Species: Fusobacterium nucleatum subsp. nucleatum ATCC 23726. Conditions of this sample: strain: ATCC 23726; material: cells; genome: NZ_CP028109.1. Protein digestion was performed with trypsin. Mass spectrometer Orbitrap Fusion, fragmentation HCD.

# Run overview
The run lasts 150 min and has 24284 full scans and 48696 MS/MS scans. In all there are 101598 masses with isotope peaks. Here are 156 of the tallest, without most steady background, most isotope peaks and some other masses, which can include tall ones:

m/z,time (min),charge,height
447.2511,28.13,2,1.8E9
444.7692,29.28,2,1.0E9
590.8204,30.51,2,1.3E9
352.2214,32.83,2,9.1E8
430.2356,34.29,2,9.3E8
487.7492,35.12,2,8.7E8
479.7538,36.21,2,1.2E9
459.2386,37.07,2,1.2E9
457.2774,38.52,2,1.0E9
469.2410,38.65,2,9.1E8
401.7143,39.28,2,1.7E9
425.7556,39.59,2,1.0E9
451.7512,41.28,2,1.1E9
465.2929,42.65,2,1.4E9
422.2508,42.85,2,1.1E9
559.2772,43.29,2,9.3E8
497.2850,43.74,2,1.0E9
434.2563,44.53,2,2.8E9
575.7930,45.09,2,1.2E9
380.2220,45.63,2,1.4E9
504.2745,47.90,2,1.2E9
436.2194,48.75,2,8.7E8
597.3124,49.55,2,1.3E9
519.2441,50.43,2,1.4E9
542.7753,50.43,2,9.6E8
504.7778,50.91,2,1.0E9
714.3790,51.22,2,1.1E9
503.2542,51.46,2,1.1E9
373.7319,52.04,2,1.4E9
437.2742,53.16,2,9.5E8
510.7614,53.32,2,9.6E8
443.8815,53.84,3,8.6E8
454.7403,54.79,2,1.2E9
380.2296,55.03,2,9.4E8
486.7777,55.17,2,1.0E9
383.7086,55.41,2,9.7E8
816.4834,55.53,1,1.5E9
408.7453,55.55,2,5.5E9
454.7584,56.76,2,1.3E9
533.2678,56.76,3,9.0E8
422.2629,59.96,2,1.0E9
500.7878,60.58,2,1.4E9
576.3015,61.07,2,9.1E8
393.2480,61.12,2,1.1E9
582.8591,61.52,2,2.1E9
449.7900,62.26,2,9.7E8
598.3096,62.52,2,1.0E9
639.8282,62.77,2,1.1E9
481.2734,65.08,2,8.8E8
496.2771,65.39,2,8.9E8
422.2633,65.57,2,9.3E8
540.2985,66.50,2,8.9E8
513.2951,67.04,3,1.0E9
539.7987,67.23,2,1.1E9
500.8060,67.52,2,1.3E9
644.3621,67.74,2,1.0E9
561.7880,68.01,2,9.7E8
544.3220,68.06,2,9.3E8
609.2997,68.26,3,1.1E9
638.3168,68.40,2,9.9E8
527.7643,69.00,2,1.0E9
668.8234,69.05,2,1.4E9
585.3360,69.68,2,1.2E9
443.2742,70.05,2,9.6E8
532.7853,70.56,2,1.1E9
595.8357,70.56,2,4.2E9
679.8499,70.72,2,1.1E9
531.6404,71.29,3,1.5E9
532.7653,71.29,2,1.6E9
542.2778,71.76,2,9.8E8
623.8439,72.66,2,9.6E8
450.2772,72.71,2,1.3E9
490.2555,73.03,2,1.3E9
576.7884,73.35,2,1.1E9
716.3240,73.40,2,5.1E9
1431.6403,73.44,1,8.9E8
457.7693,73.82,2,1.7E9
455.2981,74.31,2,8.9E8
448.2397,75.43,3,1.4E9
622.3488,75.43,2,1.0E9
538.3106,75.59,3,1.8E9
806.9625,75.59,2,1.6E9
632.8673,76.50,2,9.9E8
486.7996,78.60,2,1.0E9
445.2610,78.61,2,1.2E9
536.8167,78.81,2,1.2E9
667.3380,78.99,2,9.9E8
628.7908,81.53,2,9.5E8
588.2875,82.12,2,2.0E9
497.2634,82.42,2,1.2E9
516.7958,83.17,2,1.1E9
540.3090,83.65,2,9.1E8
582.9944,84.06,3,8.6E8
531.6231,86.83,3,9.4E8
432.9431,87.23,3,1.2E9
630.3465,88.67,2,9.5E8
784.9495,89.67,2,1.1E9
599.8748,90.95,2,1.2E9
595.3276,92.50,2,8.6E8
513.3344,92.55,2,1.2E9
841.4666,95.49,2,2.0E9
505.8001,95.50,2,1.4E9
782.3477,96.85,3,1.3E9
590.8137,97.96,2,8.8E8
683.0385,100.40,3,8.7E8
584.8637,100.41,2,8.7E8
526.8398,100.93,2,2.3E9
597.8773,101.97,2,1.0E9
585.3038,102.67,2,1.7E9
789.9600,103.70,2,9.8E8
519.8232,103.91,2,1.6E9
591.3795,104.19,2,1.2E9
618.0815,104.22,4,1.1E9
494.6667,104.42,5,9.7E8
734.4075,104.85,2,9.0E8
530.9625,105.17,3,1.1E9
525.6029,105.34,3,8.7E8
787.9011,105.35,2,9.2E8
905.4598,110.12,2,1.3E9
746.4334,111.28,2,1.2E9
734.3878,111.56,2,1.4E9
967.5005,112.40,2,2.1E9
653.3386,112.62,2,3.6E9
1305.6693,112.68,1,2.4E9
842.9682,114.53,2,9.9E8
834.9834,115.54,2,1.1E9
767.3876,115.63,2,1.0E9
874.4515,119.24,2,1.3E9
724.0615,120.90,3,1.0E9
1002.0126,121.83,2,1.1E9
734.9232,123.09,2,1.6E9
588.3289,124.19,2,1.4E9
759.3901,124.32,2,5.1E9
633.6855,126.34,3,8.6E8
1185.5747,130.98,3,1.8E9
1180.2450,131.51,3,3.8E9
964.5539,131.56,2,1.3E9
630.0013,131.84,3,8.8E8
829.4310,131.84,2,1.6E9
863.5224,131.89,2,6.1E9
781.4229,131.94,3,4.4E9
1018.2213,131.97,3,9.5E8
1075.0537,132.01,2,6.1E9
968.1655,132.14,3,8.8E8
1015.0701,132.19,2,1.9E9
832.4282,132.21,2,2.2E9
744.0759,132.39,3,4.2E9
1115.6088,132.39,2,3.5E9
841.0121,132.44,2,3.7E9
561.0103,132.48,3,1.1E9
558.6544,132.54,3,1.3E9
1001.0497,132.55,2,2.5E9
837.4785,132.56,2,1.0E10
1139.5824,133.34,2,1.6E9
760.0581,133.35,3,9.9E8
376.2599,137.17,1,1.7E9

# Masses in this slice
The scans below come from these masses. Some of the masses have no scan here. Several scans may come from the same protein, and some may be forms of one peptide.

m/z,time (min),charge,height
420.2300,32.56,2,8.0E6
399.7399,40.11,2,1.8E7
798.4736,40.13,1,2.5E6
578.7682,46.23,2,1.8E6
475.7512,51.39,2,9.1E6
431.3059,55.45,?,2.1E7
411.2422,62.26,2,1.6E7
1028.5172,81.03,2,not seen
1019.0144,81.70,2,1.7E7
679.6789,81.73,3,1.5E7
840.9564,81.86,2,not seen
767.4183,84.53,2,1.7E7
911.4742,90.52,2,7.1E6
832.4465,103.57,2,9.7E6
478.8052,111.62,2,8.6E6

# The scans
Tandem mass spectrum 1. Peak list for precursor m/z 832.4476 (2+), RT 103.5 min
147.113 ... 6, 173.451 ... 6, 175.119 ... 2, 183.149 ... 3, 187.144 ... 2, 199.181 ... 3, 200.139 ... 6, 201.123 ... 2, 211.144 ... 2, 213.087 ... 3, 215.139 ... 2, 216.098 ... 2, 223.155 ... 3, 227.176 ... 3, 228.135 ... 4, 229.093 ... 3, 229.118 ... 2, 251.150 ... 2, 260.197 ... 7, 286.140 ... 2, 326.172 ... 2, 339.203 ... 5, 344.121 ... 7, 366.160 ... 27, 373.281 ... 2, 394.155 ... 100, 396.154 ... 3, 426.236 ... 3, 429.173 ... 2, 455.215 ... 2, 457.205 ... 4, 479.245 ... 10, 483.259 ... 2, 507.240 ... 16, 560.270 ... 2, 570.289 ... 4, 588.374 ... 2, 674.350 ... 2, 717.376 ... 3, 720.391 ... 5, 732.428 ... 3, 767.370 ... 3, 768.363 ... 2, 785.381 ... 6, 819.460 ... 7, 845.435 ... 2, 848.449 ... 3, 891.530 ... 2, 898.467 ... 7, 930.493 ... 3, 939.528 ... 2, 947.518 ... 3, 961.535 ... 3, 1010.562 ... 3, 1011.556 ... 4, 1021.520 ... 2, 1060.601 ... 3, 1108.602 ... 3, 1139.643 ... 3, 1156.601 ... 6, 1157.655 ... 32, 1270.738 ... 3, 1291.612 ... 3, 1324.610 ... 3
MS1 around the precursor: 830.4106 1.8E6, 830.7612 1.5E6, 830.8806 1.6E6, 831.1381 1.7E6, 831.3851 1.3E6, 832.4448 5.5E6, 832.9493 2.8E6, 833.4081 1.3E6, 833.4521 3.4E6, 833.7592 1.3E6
Matched peaks: 147.11 (y1) | 183.15 (int. LP-CO) | 199.18 (int. IL-CO) | 211.14 (int. LP) | 216.10 (int. QS) | 223.16 (int. LH-CO) | 227.18 (int. IL) | 251.15 (int. LH) | 260.20 (y2) | 339.20 (int. PLQ) | 366.16 (a3) | 373.28 (y3) | 394.16 (b3) | 426.24 (int. PLQS) | 479.25 (a4) | 483.26 (int. PLQSG) | 507.24 (b4) | 570.29 (int. PLQSGS) | 588.37 (y5) | 717.38 (b6) | 732.43 (y7) | 819.46 (y8) | 845.44 (b7) | 930.49 (y9-NH3) | 947.52 (y9) | 1060.60 (y10) | 1139.64 (y11-H2O) | 1157.66 (y11) | 1270.74 (y12) | 1291.61 (b12)
Call: C(pyrocam)LHLPLQSGSSQILK
Probability correct: 70%

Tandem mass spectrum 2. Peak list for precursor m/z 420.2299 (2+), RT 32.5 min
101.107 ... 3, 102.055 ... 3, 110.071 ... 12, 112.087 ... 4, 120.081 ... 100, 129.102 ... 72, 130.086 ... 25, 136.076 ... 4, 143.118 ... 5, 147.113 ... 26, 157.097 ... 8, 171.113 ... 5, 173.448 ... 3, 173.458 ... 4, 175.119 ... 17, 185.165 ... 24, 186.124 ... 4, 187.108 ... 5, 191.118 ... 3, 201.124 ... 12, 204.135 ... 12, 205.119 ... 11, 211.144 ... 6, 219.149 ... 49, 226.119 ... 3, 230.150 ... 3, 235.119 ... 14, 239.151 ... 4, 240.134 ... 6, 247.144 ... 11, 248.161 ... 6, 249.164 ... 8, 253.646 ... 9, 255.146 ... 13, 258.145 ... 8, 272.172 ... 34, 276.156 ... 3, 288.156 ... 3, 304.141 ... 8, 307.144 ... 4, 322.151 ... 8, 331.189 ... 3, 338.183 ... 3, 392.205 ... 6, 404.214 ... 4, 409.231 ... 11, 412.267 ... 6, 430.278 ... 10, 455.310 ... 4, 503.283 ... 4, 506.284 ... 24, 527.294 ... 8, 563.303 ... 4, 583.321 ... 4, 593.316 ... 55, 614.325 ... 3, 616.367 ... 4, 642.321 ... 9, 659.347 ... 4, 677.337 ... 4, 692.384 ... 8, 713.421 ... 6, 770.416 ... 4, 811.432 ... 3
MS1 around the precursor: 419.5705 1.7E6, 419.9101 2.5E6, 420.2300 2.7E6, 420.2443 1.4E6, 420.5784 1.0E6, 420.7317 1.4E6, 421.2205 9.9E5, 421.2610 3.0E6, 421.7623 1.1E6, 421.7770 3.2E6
Matched peaks: 110.07 (imm. H) | 112.09 (imm. R-NH3) | 120.08 (imm. F) | 175.12 (y1) | 187.11 (int. VS) | 219.15 (a2) | 235.12 (int. PH) | 247.14 (b2) | 253.65 (y4²⁺) | 255.15 (y2-NH3) | 272.17 (y2) | 288.16 (y5-H2O²⁺) | 304.14 (int. SPH-H2O) | 322.15 (int. SPH) | 338.18 (y6-NH3²⁺) | 392.21 (y3-NH3) | 409.23 (y3) | 506.28 (y4) | 593.32 (y5) | 692.38 (y6)
Call: FVSPHPR
Probability correct: 99%

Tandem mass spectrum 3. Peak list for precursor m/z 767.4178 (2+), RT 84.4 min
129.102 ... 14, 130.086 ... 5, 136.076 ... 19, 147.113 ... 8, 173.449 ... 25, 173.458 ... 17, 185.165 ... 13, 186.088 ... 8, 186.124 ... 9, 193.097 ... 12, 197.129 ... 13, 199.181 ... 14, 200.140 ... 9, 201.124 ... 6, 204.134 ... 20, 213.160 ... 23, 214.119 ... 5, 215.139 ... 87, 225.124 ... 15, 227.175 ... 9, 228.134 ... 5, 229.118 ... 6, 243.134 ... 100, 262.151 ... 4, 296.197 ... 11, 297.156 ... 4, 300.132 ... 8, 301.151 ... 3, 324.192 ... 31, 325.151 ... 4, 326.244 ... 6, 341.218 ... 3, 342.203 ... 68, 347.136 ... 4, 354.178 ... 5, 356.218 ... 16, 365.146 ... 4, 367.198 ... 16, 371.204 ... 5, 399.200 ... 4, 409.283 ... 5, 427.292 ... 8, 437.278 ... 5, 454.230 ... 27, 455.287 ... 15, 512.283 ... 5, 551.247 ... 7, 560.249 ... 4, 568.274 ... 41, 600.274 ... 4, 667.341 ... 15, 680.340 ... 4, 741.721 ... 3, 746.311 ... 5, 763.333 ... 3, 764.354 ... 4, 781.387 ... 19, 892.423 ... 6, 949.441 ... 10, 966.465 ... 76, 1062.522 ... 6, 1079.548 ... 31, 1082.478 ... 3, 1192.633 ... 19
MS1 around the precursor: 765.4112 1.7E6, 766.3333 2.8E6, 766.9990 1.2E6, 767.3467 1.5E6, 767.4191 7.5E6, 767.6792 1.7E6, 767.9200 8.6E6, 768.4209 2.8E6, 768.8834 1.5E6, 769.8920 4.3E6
Matched peaks: 129.10 (y1-H2O) | 130.09 (y1-NH3) | 136.08 (imm. Y) | 147.11 (y1) | 185.17 (int. IV-CO) | 186.09 (int. GQ) | 186.12 (y2-H2O) | 199.18 (int. LL-CO) | 204.13 (y2) | 213.16 (int. IV) | 214.12 (int. NV) | 215.14 (a2) | 225.12 (b2-H2O) | 227.18 (int. LL) | 243.13 (b2) | 300.13 (int. GQN) | 301.15 (int. VNS) | 324.19 (b3-H2O) | 326.24 (int. IVL) | 342.20 (b3) | 347.14 (int. NSY-H2O) | 365.15 (int. NSY) | 367.20 (y3) | 399.20 (int. GQNV) | 427.29 (a4) | 437.28 (b4-H2O) | 454.23 (y4) | 455.29 (b4) | 551.25 (y5-NH3) | 568.27 (y5) | 667.34 (y6) | 764.35 (y7-NH3) | 781.39 (y7) | 892.42 (y8-NH3) | 949.44 (y9-NH3) | 966.47 (y9) | 1062.52 (y10-NH3) | 1079.55 (y10) | 1192.63 (y11)
Call: EIVLLGQNVNSYGK
Probability correct: 99%

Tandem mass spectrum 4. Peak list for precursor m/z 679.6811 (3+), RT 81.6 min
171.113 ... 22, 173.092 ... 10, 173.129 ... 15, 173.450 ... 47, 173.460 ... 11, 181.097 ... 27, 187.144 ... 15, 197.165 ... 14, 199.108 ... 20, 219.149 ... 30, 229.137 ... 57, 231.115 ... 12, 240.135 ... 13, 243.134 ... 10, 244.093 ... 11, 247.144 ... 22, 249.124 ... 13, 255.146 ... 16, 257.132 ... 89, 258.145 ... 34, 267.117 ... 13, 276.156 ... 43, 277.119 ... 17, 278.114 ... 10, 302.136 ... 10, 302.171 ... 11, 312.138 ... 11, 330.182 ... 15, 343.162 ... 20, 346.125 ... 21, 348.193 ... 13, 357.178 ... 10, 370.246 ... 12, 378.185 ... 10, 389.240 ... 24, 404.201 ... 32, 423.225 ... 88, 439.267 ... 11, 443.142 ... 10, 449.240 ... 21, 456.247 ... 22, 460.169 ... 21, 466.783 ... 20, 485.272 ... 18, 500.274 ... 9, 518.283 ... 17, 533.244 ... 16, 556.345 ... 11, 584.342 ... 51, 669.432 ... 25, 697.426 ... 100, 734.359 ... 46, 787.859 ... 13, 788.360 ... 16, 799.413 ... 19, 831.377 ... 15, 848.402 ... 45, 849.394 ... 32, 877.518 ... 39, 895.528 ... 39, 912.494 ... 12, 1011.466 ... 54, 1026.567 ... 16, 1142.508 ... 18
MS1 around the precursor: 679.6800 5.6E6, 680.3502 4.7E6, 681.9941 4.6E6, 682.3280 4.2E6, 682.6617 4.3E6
Matched peaks: 258.15 (y2-H2O) | 276.16 (y2) | 343.16 (int. QDV) | 346.13 (int. SEE) | 357.18 (int. IQD) | 370.25 (b3) | 389.24 (y3) | 439.27 (b8-H2O²⁺) | 456.25 (int. IQDV) | 460.17 (int. NSEE) | 485.27 (b4) | 500.27 (y4-H2O) | 518.28 (y4) | 556.35 (a5) | 584.34 (b5) | 669.43 (a6) | 697.43 (b6) | 734.36 (y6) | 831.38 (y7-NH3) | 848.40 (y7) | 877.52 (b8-H2O) | 895.53 (b8) | 1011.47 (y8) | 1026.57 (b9) | 1142.51 (y9)
Call: KIQDVLPTMYNSEEIEK
Probability correct: 99%

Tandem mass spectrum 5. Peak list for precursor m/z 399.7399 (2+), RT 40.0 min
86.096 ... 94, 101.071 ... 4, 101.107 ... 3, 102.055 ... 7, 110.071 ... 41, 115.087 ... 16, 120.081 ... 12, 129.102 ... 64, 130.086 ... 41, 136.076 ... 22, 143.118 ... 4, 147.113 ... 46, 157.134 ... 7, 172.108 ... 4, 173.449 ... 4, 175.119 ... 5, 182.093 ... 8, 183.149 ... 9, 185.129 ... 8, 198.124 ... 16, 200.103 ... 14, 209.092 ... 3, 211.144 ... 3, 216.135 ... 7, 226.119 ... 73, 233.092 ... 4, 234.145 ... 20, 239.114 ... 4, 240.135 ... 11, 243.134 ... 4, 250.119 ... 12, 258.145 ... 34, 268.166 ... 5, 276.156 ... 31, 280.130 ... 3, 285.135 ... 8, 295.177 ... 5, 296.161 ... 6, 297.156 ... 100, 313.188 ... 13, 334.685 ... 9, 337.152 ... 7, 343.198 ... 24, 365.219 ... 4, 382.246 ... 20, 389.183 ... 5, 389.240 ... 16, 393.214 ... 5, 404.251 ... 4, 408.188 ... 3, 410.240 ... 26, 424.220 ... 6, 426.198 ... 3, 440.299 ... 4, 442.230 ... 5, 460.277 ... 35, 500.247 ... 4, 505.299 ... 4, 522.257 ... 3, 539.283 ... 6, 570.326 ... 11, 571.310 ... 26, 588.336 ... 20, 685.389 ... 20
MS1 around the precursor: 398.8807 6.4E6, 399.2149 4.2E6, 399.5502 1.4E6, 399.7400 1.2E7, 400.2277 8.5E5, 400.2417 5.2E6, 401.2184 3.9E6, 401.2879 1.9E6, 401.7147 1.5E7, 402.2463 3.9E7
Matched peaks: 86.10 (imm. L/I) | 101.07 (imm. Q) | 101.11 (imm. K) | 102.06 (imm. E) | 129.10 (y1-H2O) | 130.09 (y1-NH3) | 147.11 (y1) | 157.13 (int. AI-CO) | 172.11 (int. QA-CO) | 183.15 (a2) | 185.13 (int. AI) | 198.12 (int. PQ-CO) | 200.10 (int. QA) | 211.14 (b2) | 226.12 (int. PQ) | 243.13 (int. IE) | 258.15 (y2-H2O) | 276.16 (y2) | 297.16 (int. PQA) | 313.19 (int. QAI) | 334.69 (y6-NH3²⁺) | 343.20 (y6²⁺) | 382.25 (a4) | 389.24 (y3) | 393.21 (b4-NH3) | 410.24 (b4) | 442.23 (int. QAIE) | 460.28 (y4) | 539.28 (int. PQAIE) | 570.33 (y5-H2O) | 571.31 (y5-NH3) | 588.34 (y5) | 685.39 (y6)
Call: IPQAIEK
Probability correct: 99%

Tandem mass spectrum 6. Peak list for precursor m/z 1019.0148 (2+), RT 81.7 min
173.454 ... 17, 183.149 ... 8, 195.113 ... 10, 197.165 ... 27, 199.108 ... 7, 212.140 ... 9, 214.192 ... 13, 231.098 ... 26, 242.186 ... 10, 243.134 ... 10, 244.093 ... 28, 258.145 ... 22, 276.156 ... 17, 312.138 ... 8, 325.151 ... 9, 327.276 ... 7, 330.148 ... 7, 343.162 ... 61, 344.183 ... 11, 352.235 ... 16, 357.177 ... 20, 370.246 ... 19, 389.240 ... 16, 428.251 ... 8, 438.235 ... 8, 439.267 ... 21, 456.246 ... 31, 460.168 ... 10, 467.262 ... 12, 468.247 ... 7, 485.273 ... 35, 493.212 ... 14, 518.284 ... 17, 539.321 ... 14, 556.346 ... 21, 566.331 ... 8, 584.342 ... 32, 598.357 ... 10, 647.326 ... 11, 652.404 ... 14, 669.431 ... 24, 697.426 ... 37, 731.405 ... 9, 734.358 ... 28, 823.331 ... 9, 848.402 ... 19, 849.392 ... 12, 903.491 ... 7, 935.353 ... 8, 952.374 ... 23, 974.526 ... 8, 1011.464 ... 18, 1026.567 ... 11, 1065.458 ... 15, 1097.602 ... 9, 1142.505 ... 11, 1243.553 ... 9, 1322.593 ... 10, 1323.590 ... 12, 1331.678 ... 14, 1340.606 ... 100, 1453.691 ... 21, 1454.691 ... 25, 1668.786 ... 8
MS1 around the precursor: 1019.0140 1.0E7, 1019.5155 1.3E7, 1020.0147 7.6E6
Same neutral mass as scan 4, in a different charge state and at about the same time. Shared peaks include scan 4's b9, y2, y3, y4, y6, y7, y8 and y9.
Matched peaks: 199.11 (int. PT) | 214.19 (a2) | 242.19 (b2) | 243.13 (int. EI) | 244.09 (int. QD) | 258.15 (y2-H2O) | 276.16 (y2) | 312.14 (int. PTM-H2O) | 330.15 (int. PTM) | 343.16 (int. QDV) | 352.24 (b3-H2O) | 357.18 (int. IQD) | 370.25 (b3) | 389.24 (y3) | 456.25 (int. IQDV) | 460.17 (int. NSEE) | 467.26 (b4-H2O) | 468.25 (b4-NH3) | 485.27 (b4) | 493.21 (int. PTMY) | 518.28 (y4) | 556.35 (a5) | 566.33 (b5-H2O) | 584.34 (b5) | 647.33 (y5) | 669.43 (a6) | 697.43 (b6) | 734.36 (y6) | 848.40 (y7) | 1011.46 (y8) | 1026.57 (b9) | 1142.51 (y9) | 1243.55 (y10) | 1322.59 (y11-H2O) | 1323.59 (y11-NH3) | 1340.61 (y11) | 1453.69 (y12) | 1454.69 (y12 13C)
Call: KIQDVLPTMYNSEEIEK
Probability correct: 99%

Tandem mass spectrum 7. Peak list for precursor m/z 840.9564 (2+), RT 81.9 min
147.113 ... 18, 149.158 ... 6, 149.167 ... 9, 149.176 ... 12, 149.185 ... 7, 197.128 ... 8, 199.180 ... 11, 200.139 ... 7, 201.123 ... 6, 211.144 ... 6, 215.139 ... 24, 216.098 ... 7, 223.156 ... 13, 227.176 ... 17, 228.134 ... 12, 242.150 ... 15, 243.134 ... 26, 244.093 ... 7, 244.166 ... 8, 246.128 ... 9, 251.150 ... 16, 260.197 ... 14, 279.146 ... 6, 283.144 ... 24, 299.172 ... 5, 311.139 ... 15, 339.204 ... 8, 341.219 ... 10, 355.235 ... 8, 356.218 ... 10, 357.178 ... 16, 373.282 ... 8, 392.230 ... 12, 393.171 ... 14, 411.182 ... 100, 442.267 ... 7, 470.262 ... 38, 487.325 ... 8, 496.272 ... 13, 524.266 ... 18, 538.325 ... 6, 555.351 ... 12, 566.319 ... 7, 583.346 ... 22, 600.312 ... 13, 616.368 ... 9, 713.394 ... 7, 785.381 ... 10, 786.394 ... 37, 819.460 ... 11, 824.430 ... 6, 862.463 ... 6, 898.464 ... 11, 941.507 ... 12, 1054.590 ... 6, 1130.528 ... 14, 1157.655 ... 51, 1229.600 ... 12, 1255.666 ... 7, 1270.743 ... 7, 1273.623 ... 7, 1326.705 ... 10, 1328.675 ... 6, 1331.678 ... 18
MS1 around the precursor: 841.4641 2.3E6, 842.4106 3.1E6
Matched peaks: 147.11 (y1) | 246.13 (a2) | 260.20 (y2) | 339.20 (int. PLQ) | 355.24 (int. QIL) | 373.28 (y3) | 393.17 (b3-H2O) | 411.18 (b3) | 442.27 (int. SQIL) | 496.27 (a4) | 524.27 (b4) | 819.46 (y8) | 862.46 (b7) | 1157.66 (y11) | 1270.74 (y12)
Call: C(cam)LHLPLQSGSSQILK
Probability correct: 90%
Probably co-isolated: ELIASNLVEIGGHTTK [z=2] - 243.13 (b2) | 356.22 (b3) | 600.31 (y6) | 713.39 (y7) | 941.51 (y9) | 1054.59 (y10) | 1255.67 (y12) | 1326.71 (y13)

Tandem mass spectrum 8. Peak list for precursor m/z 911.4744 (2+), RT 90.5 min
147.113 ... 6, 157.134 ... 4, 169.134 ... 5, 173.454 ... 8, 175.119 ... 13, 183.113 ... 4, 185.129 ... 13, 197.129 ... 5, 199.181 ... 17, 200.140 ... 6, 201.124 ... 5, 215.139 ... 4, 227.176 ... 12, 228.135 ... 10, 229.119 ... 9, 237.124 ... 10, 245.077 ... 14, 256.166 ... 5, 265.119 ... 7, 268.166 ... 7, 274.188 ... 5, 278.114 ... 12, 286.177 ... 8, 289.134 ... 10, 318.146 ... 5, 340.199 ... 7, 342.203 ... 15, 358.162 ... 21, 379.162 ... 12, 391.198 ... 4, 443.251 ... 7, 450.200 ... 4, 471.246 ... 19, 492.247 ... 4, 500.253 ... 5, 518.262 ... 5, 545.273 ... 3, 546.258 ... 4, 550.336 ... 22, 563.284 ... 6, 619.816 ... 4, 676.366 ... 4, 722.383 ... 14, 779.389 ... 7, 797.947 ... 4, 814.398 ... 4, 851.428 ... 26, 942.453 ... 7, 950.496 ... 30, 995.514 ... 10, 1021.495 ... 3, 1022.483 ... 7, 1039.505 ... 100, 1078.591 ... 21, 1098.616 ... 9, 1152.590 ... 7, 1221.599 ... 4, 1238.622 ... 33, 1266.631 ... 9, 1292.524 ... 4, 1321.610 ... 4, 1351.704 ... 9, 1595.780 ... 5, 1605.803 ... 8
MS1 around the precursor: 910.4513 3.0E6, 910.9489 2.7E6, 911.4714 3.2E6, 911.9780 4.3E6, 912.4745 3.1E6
Matched peaks: 175.12 (y1) | 199.18 (a2) | 227.18 (b2) | 274.19 (y2) | 342.20 (b3) | 358.16 (int. LDE) | 443.25 (a4) | 471.25 (b4) | 550.34 (y4) | 619.82 (y10²⁺) | 722.38 (y6) | 851.43 (y7) | 950.50 (y8) | 1078.59 (y9) | 1221.60 (y10-NH3) | 1238.62 (y10) | 1351.70 (y11) | 1595.78 (y13)
Call: LLDEIC(cam)KVEGDYIVR
Probability correct: 99%

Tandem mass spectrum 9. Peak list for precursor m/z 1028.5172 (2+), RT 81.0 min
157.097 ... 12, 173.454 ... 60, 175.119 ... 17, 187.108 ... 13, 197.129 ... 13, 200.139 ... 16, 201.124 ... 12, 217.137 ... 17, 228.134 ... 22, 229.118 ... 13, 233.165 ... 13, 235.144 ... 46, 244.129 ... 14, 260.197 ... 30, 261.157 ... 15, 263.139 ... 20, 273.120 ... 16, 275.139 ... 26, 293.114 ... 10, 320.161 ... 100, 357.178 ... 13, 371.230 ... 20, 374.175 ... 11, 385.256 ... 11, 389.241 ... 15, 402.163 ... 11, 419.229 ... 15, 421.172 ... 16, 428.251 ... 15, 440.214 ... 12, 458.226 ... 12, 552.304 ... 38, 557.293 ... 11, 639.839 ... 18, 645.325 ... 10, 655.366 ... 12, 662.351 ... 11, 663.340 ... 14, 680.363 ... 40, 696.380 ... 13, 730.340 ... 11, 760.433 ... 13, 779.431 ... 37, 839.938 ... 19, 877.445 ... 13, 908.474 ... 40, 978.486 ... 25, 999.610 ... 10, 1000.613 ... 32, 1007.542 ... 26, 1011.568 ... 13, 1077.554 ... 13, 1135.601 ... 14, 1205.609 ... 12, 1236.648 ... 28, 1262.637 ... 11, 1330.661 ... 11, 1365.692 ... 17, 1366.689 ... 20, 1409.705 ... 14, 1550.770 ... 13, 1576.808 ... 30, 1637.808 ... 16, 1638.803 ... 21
Matched peaks: 157.10 (b2) | 244.13 (int. VSG) | 260.20 (y2) | 273.12 (int. SGQ) | 320.16 (b3) | 357.18 (int. QVE) | 371.23 (y3-H2O) | 389.24 (y3) | 402.16 (int. SGQE) | 419.23 (b4) | 421.17 (int. QYE) | 458.23 (int. ETQV) | 552.30 (y4) | 662.35 (y5-H2O) | 663.34 (y5-NH3) | 680.36 (y5) | 779.43 (y6) | 908.47 (y7) | 1007.54 (y8) | 1135.60 (y9) | 1236.65 (y10) | 1365.69 (y11) | 1366.69 (y11 13C) | 1550.77 (y13) | 1637.81 (y14) | 1638.80 (y14 13C)
Call: GVYVSGQETQVEVQYELK
Probability correct: 99%

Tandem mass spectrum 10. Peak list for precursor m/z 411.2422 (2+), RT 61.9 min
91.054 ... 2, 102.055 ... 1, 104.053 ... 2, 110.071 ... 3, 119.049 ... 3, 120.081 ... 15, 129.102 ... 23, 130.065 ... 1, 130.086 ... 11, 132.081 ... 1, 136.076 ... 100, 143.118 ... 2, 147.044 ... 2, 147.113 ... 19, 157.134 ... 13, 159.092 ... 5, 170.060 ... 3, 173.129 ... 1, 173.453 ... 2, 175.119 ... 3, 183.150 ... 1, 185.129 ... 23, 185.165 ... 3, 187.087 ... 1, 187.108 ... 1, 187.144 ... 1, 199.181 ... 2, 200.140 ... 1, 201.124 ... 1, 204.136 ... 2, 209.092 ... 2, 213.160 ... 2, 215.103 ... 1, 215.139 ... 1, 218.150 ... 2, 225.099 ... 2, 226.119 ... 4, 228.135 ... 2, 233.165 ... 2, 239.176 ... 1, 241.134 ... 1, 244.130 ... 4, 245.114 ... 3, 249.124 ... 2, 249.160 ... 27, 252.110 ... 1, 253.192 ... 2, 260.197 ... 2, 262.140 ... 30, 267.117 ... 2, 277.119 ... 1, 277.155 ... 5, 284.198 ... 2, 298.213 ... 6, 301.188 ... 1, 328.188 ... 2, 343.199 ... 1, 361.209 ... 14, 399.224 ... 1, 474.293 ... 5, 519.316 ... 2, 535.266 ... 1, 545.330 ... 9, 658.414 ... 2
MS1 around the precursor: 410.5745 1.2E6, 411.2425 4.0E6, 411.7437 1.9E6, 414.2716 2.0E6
Matched peaks: 129.10 (y1-H2O) | 130.09 (y1-NH3) | 136.08 (imm. Y) | 147.11 (y1) | 157.13 (int. LA-CO) | 185.13 (int. LA) | 185.17 (int. LV-CO) | 187.11 (int. VD-CO) | 213.16 (int. LV) | 215.10 (int. VD) | 244.13 (y2-H2O) | 245.11 (y2-NH3) | 249.16 (a2) | 262.14 (y2) | 277.16 (b2) | 284.20 (int. ALV) | 298.21 (int. LAL) | 328.19 (int. LVD) | 343.20 (y3-H2O) | 361.21 (y3) | 399.22 (int. ALVD) | 474.29 (y4) | 545.33 (y5) | 658.41 (y6)
Call: YLALVDK
Probability correct: 99%

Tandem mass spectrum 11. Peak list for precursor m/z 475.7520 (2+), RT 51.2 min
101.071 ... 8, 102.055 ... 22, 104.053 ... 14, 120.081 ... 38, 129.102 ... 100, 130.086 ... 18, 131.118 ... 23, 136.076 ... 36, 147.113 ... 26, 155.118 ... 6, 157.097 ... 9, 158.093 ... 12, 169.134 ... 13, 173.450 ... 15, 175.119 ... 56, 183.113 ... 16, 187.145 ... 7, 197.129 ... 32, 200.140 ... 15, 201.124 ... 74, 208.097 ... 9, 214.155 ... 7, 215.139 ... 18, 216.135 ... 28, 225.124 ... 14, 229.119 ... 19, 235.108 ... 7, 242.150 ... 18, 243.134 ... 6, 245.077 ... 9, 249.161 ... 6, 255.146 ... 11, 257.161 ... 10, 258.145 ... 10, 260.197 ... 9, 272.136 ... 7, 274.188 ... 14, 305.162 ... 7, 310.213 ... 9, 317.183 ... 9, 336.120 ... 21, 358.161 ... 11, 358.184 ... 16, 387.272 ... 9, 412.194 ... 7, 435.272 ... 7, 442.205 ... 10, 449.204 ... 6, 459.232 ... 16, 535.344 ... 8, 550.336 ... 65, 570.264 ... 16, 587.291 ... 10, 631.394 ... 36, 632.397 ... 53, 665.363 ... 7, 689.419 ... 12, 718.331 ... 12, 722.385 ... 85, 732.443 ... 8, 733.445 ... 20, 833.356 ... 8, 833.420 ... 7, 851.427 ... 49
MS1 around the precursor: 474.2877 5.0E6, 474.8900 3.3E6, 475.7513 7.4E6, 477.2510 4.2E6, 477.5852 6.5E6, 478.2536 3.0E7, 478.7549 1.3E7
Against scan 8, the neutral mass is about 871.44 Da lighter. The peaks in common include that scan's y1, y2, y4, y6 and y7.
Matched peaks: 102.06 (imm. E) | 136.08 (imm. Y) | 158.09 (y1-NH3) | 175.12 (y1) | 201.12 (a2) | 229.12 (b2) | 257.16 (y2-NH3) | 258.15 (a3) | 274.19 (y2) | 336.12 (int. GDY) | 387.27 (y3) | 449.20 (int. GDYI) | 550.34 (y4) | 665.36 (y5) | 722.39 (y6) | 833.42 (y7-H2O) | 851.43 (y7)
Call: VEGDYIVR
Probability correct: 99%
Probably co-isolated: SKTPVIFR [z=2] - 216.14 (b2) | 317.18 (b3) | 435.27 (y3) | 631.39 (y5) | 732.44 (y6)

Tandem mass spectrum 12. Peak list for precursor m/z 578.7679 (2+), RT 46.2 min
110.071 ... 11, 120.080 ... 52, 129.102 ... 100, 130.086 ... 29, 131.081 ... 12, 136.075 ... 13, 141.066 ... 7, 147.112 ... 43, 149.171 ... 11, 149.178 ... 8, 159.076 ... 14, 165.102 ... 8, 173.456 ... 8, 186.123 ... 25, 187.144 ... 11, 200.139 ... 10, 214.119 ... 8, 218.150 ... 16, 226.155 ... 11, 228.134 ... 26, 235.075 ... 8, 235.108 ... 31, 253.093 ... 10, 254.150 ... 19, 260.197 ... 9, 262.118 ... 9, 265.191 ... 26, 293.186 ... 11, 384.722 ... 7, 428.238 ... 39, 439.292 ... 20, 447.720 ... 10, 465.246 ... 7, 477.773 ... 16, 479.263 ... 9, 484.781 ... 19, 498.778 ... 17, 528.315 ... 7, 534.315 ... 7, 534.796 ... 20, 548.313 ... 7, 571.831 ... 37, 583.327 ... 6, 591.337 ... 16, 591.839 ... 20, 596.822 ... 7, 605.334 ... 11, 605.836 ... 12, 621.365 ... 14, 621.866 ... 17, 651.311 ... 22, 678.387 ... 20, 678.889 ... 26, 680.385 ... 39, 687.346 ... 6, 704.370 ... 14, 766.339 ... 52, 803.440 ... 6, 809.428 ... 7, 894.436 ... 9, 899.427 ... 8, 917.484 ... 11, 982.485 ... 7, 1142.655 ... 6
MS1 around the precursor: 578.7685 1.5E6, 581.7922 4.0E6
Matched peaks: 120.08 (imm. F) | 129.10 (y1-H2O) | 130.09 (y1-NH3) | 147.11 (y1) | 200.14 (y2-H2O) | 218.15 (y2) | 235.11 (a2) | 447.72 (y8²⁺) | 479.26 (y4) | 651.31 (y6) | 766.34 (y7) | 894.44 (y8)
Call: DFKN(deam)GDNFAK
Probability correct: 99%

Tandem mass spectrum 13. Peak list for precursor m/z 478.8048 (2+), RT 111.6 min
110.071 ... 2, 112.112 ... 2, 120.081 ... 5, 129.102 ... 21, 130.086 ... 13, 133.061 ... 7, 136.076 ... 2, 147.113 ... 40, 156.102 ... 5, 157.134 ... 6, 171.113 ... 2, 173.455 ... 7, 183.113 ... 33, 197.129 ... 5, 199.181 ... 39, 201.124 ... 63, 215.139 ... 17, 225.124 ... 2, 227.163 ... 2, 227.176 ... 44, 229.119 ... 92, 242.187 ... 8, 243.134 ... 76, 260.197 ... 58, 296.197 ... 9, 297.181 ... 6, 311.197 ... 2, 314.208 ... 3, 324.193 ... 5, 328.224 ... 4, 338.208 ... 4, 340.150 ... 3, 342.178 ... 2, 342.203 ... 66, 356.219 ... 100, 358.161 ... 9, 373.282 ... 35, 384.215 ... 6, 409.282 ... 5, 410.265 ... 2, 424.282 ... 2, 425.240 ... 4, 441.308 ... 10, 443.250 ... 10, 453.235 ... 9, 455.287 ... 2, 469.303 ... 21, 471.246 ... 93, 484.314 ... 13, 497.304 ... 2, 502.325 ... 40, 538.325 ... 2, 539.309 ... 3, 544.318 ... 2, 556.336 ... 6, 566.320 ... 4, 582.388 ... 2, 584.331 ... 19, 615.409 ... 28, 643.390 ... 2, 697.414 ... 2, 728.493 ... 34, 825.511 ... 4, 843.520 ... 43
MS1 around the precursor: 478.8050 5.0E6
Matched peaks: 129.10 (y1-H2O) | 130.09 (y1-NH3) | 147.11 (y1) | 199.18 (int. LI-CO) | 201.12 (a2) | 215.14 (int. IE-CO) | 225.12 (int. IE-H2O) | 227.18 (int. LI) | 229.12 (b2) | 242.19 (y2-H2O) | 243.13 (int. IE) | 260.20 (y2) | 314.21 (a3) | 324.19 (b3-H2O) | 338.21 (int. LIE-H2O) | 342.20 (b3) | 356.22 (int. LIE) | 373.28 (y3) | 455.29 (b4) | 469.30 (int. LIEI) | 471.25 (int. DLIE) | 484.31 (y4-H2O) | 502.33 (y4) | 556.34 (a5) | 566.32 (b5-H2O) | 584.33 (b5) | 615.41 (y5) | 697.41 (b6) | 728.49 (y6) | 825.51 (y7-H2O) | 843.52 (y7)
Call: IDLIEILK
Probability correct: 99%

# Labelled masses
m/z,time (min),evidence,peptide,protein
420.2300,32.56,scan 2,FVSPHPR,miaB
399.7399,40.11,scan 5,IPQAIEK,miaB
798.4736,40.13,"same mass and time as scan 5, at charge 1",IPQAIEK,miaB
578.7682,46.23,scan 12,DFKN(deam)GDNFAK,miaB
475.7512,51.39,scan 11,VEGDYIVR,miaB
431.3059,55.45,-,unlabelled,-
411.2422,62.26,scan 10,YLALVDK,miaB
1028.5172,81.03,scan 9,GVYVSGQETQVEVQYELK,Uncharacterized protein (D5RCS5)
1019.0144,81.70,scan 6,KIQDVLPTMYNSEEIEK,Uncharacterized protein (D5RCS5)
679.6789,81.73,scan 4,KIQDVLPTMYNSEEIEK,Uncharacterized protein (D5RCS5)
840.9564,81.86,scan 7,C(cam)LHLPLQSGSSQILK,miaB
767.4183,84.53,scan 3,EIVLLGQNVNSYGK,miaB
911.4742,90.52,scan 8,LLDEIC(cam)KVEGDYIVR,miaB
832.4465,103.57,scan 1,C(pyrocam)LHLPLQSGSSQILK (uncertain),"miaB, if the peptide is right"
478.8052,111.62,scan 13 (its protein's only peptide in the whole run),IDLIEILK,Response regulator receiver domain protein (D5RF41) (rests on one peptide)

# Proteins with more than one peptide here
- Scans 2, 3, 5, 7, 8, 10, 11 and 12: 8 peptides of tRNA-2-methylthio-N(6)-dimethylallyladenosine synthase (miaB, Q8RG43). These scans cover residues 108-114, 192-237, 256-270 and 281-287 of its 435 residues. Scan 1 may belong here too.
- Scans 4, 6 and 9: 2 peptides of Uncharacterized protein (HMPREF0397_1010, D5RCS5). These scans cover residues 28-45 and 88-104 of its 134 residues.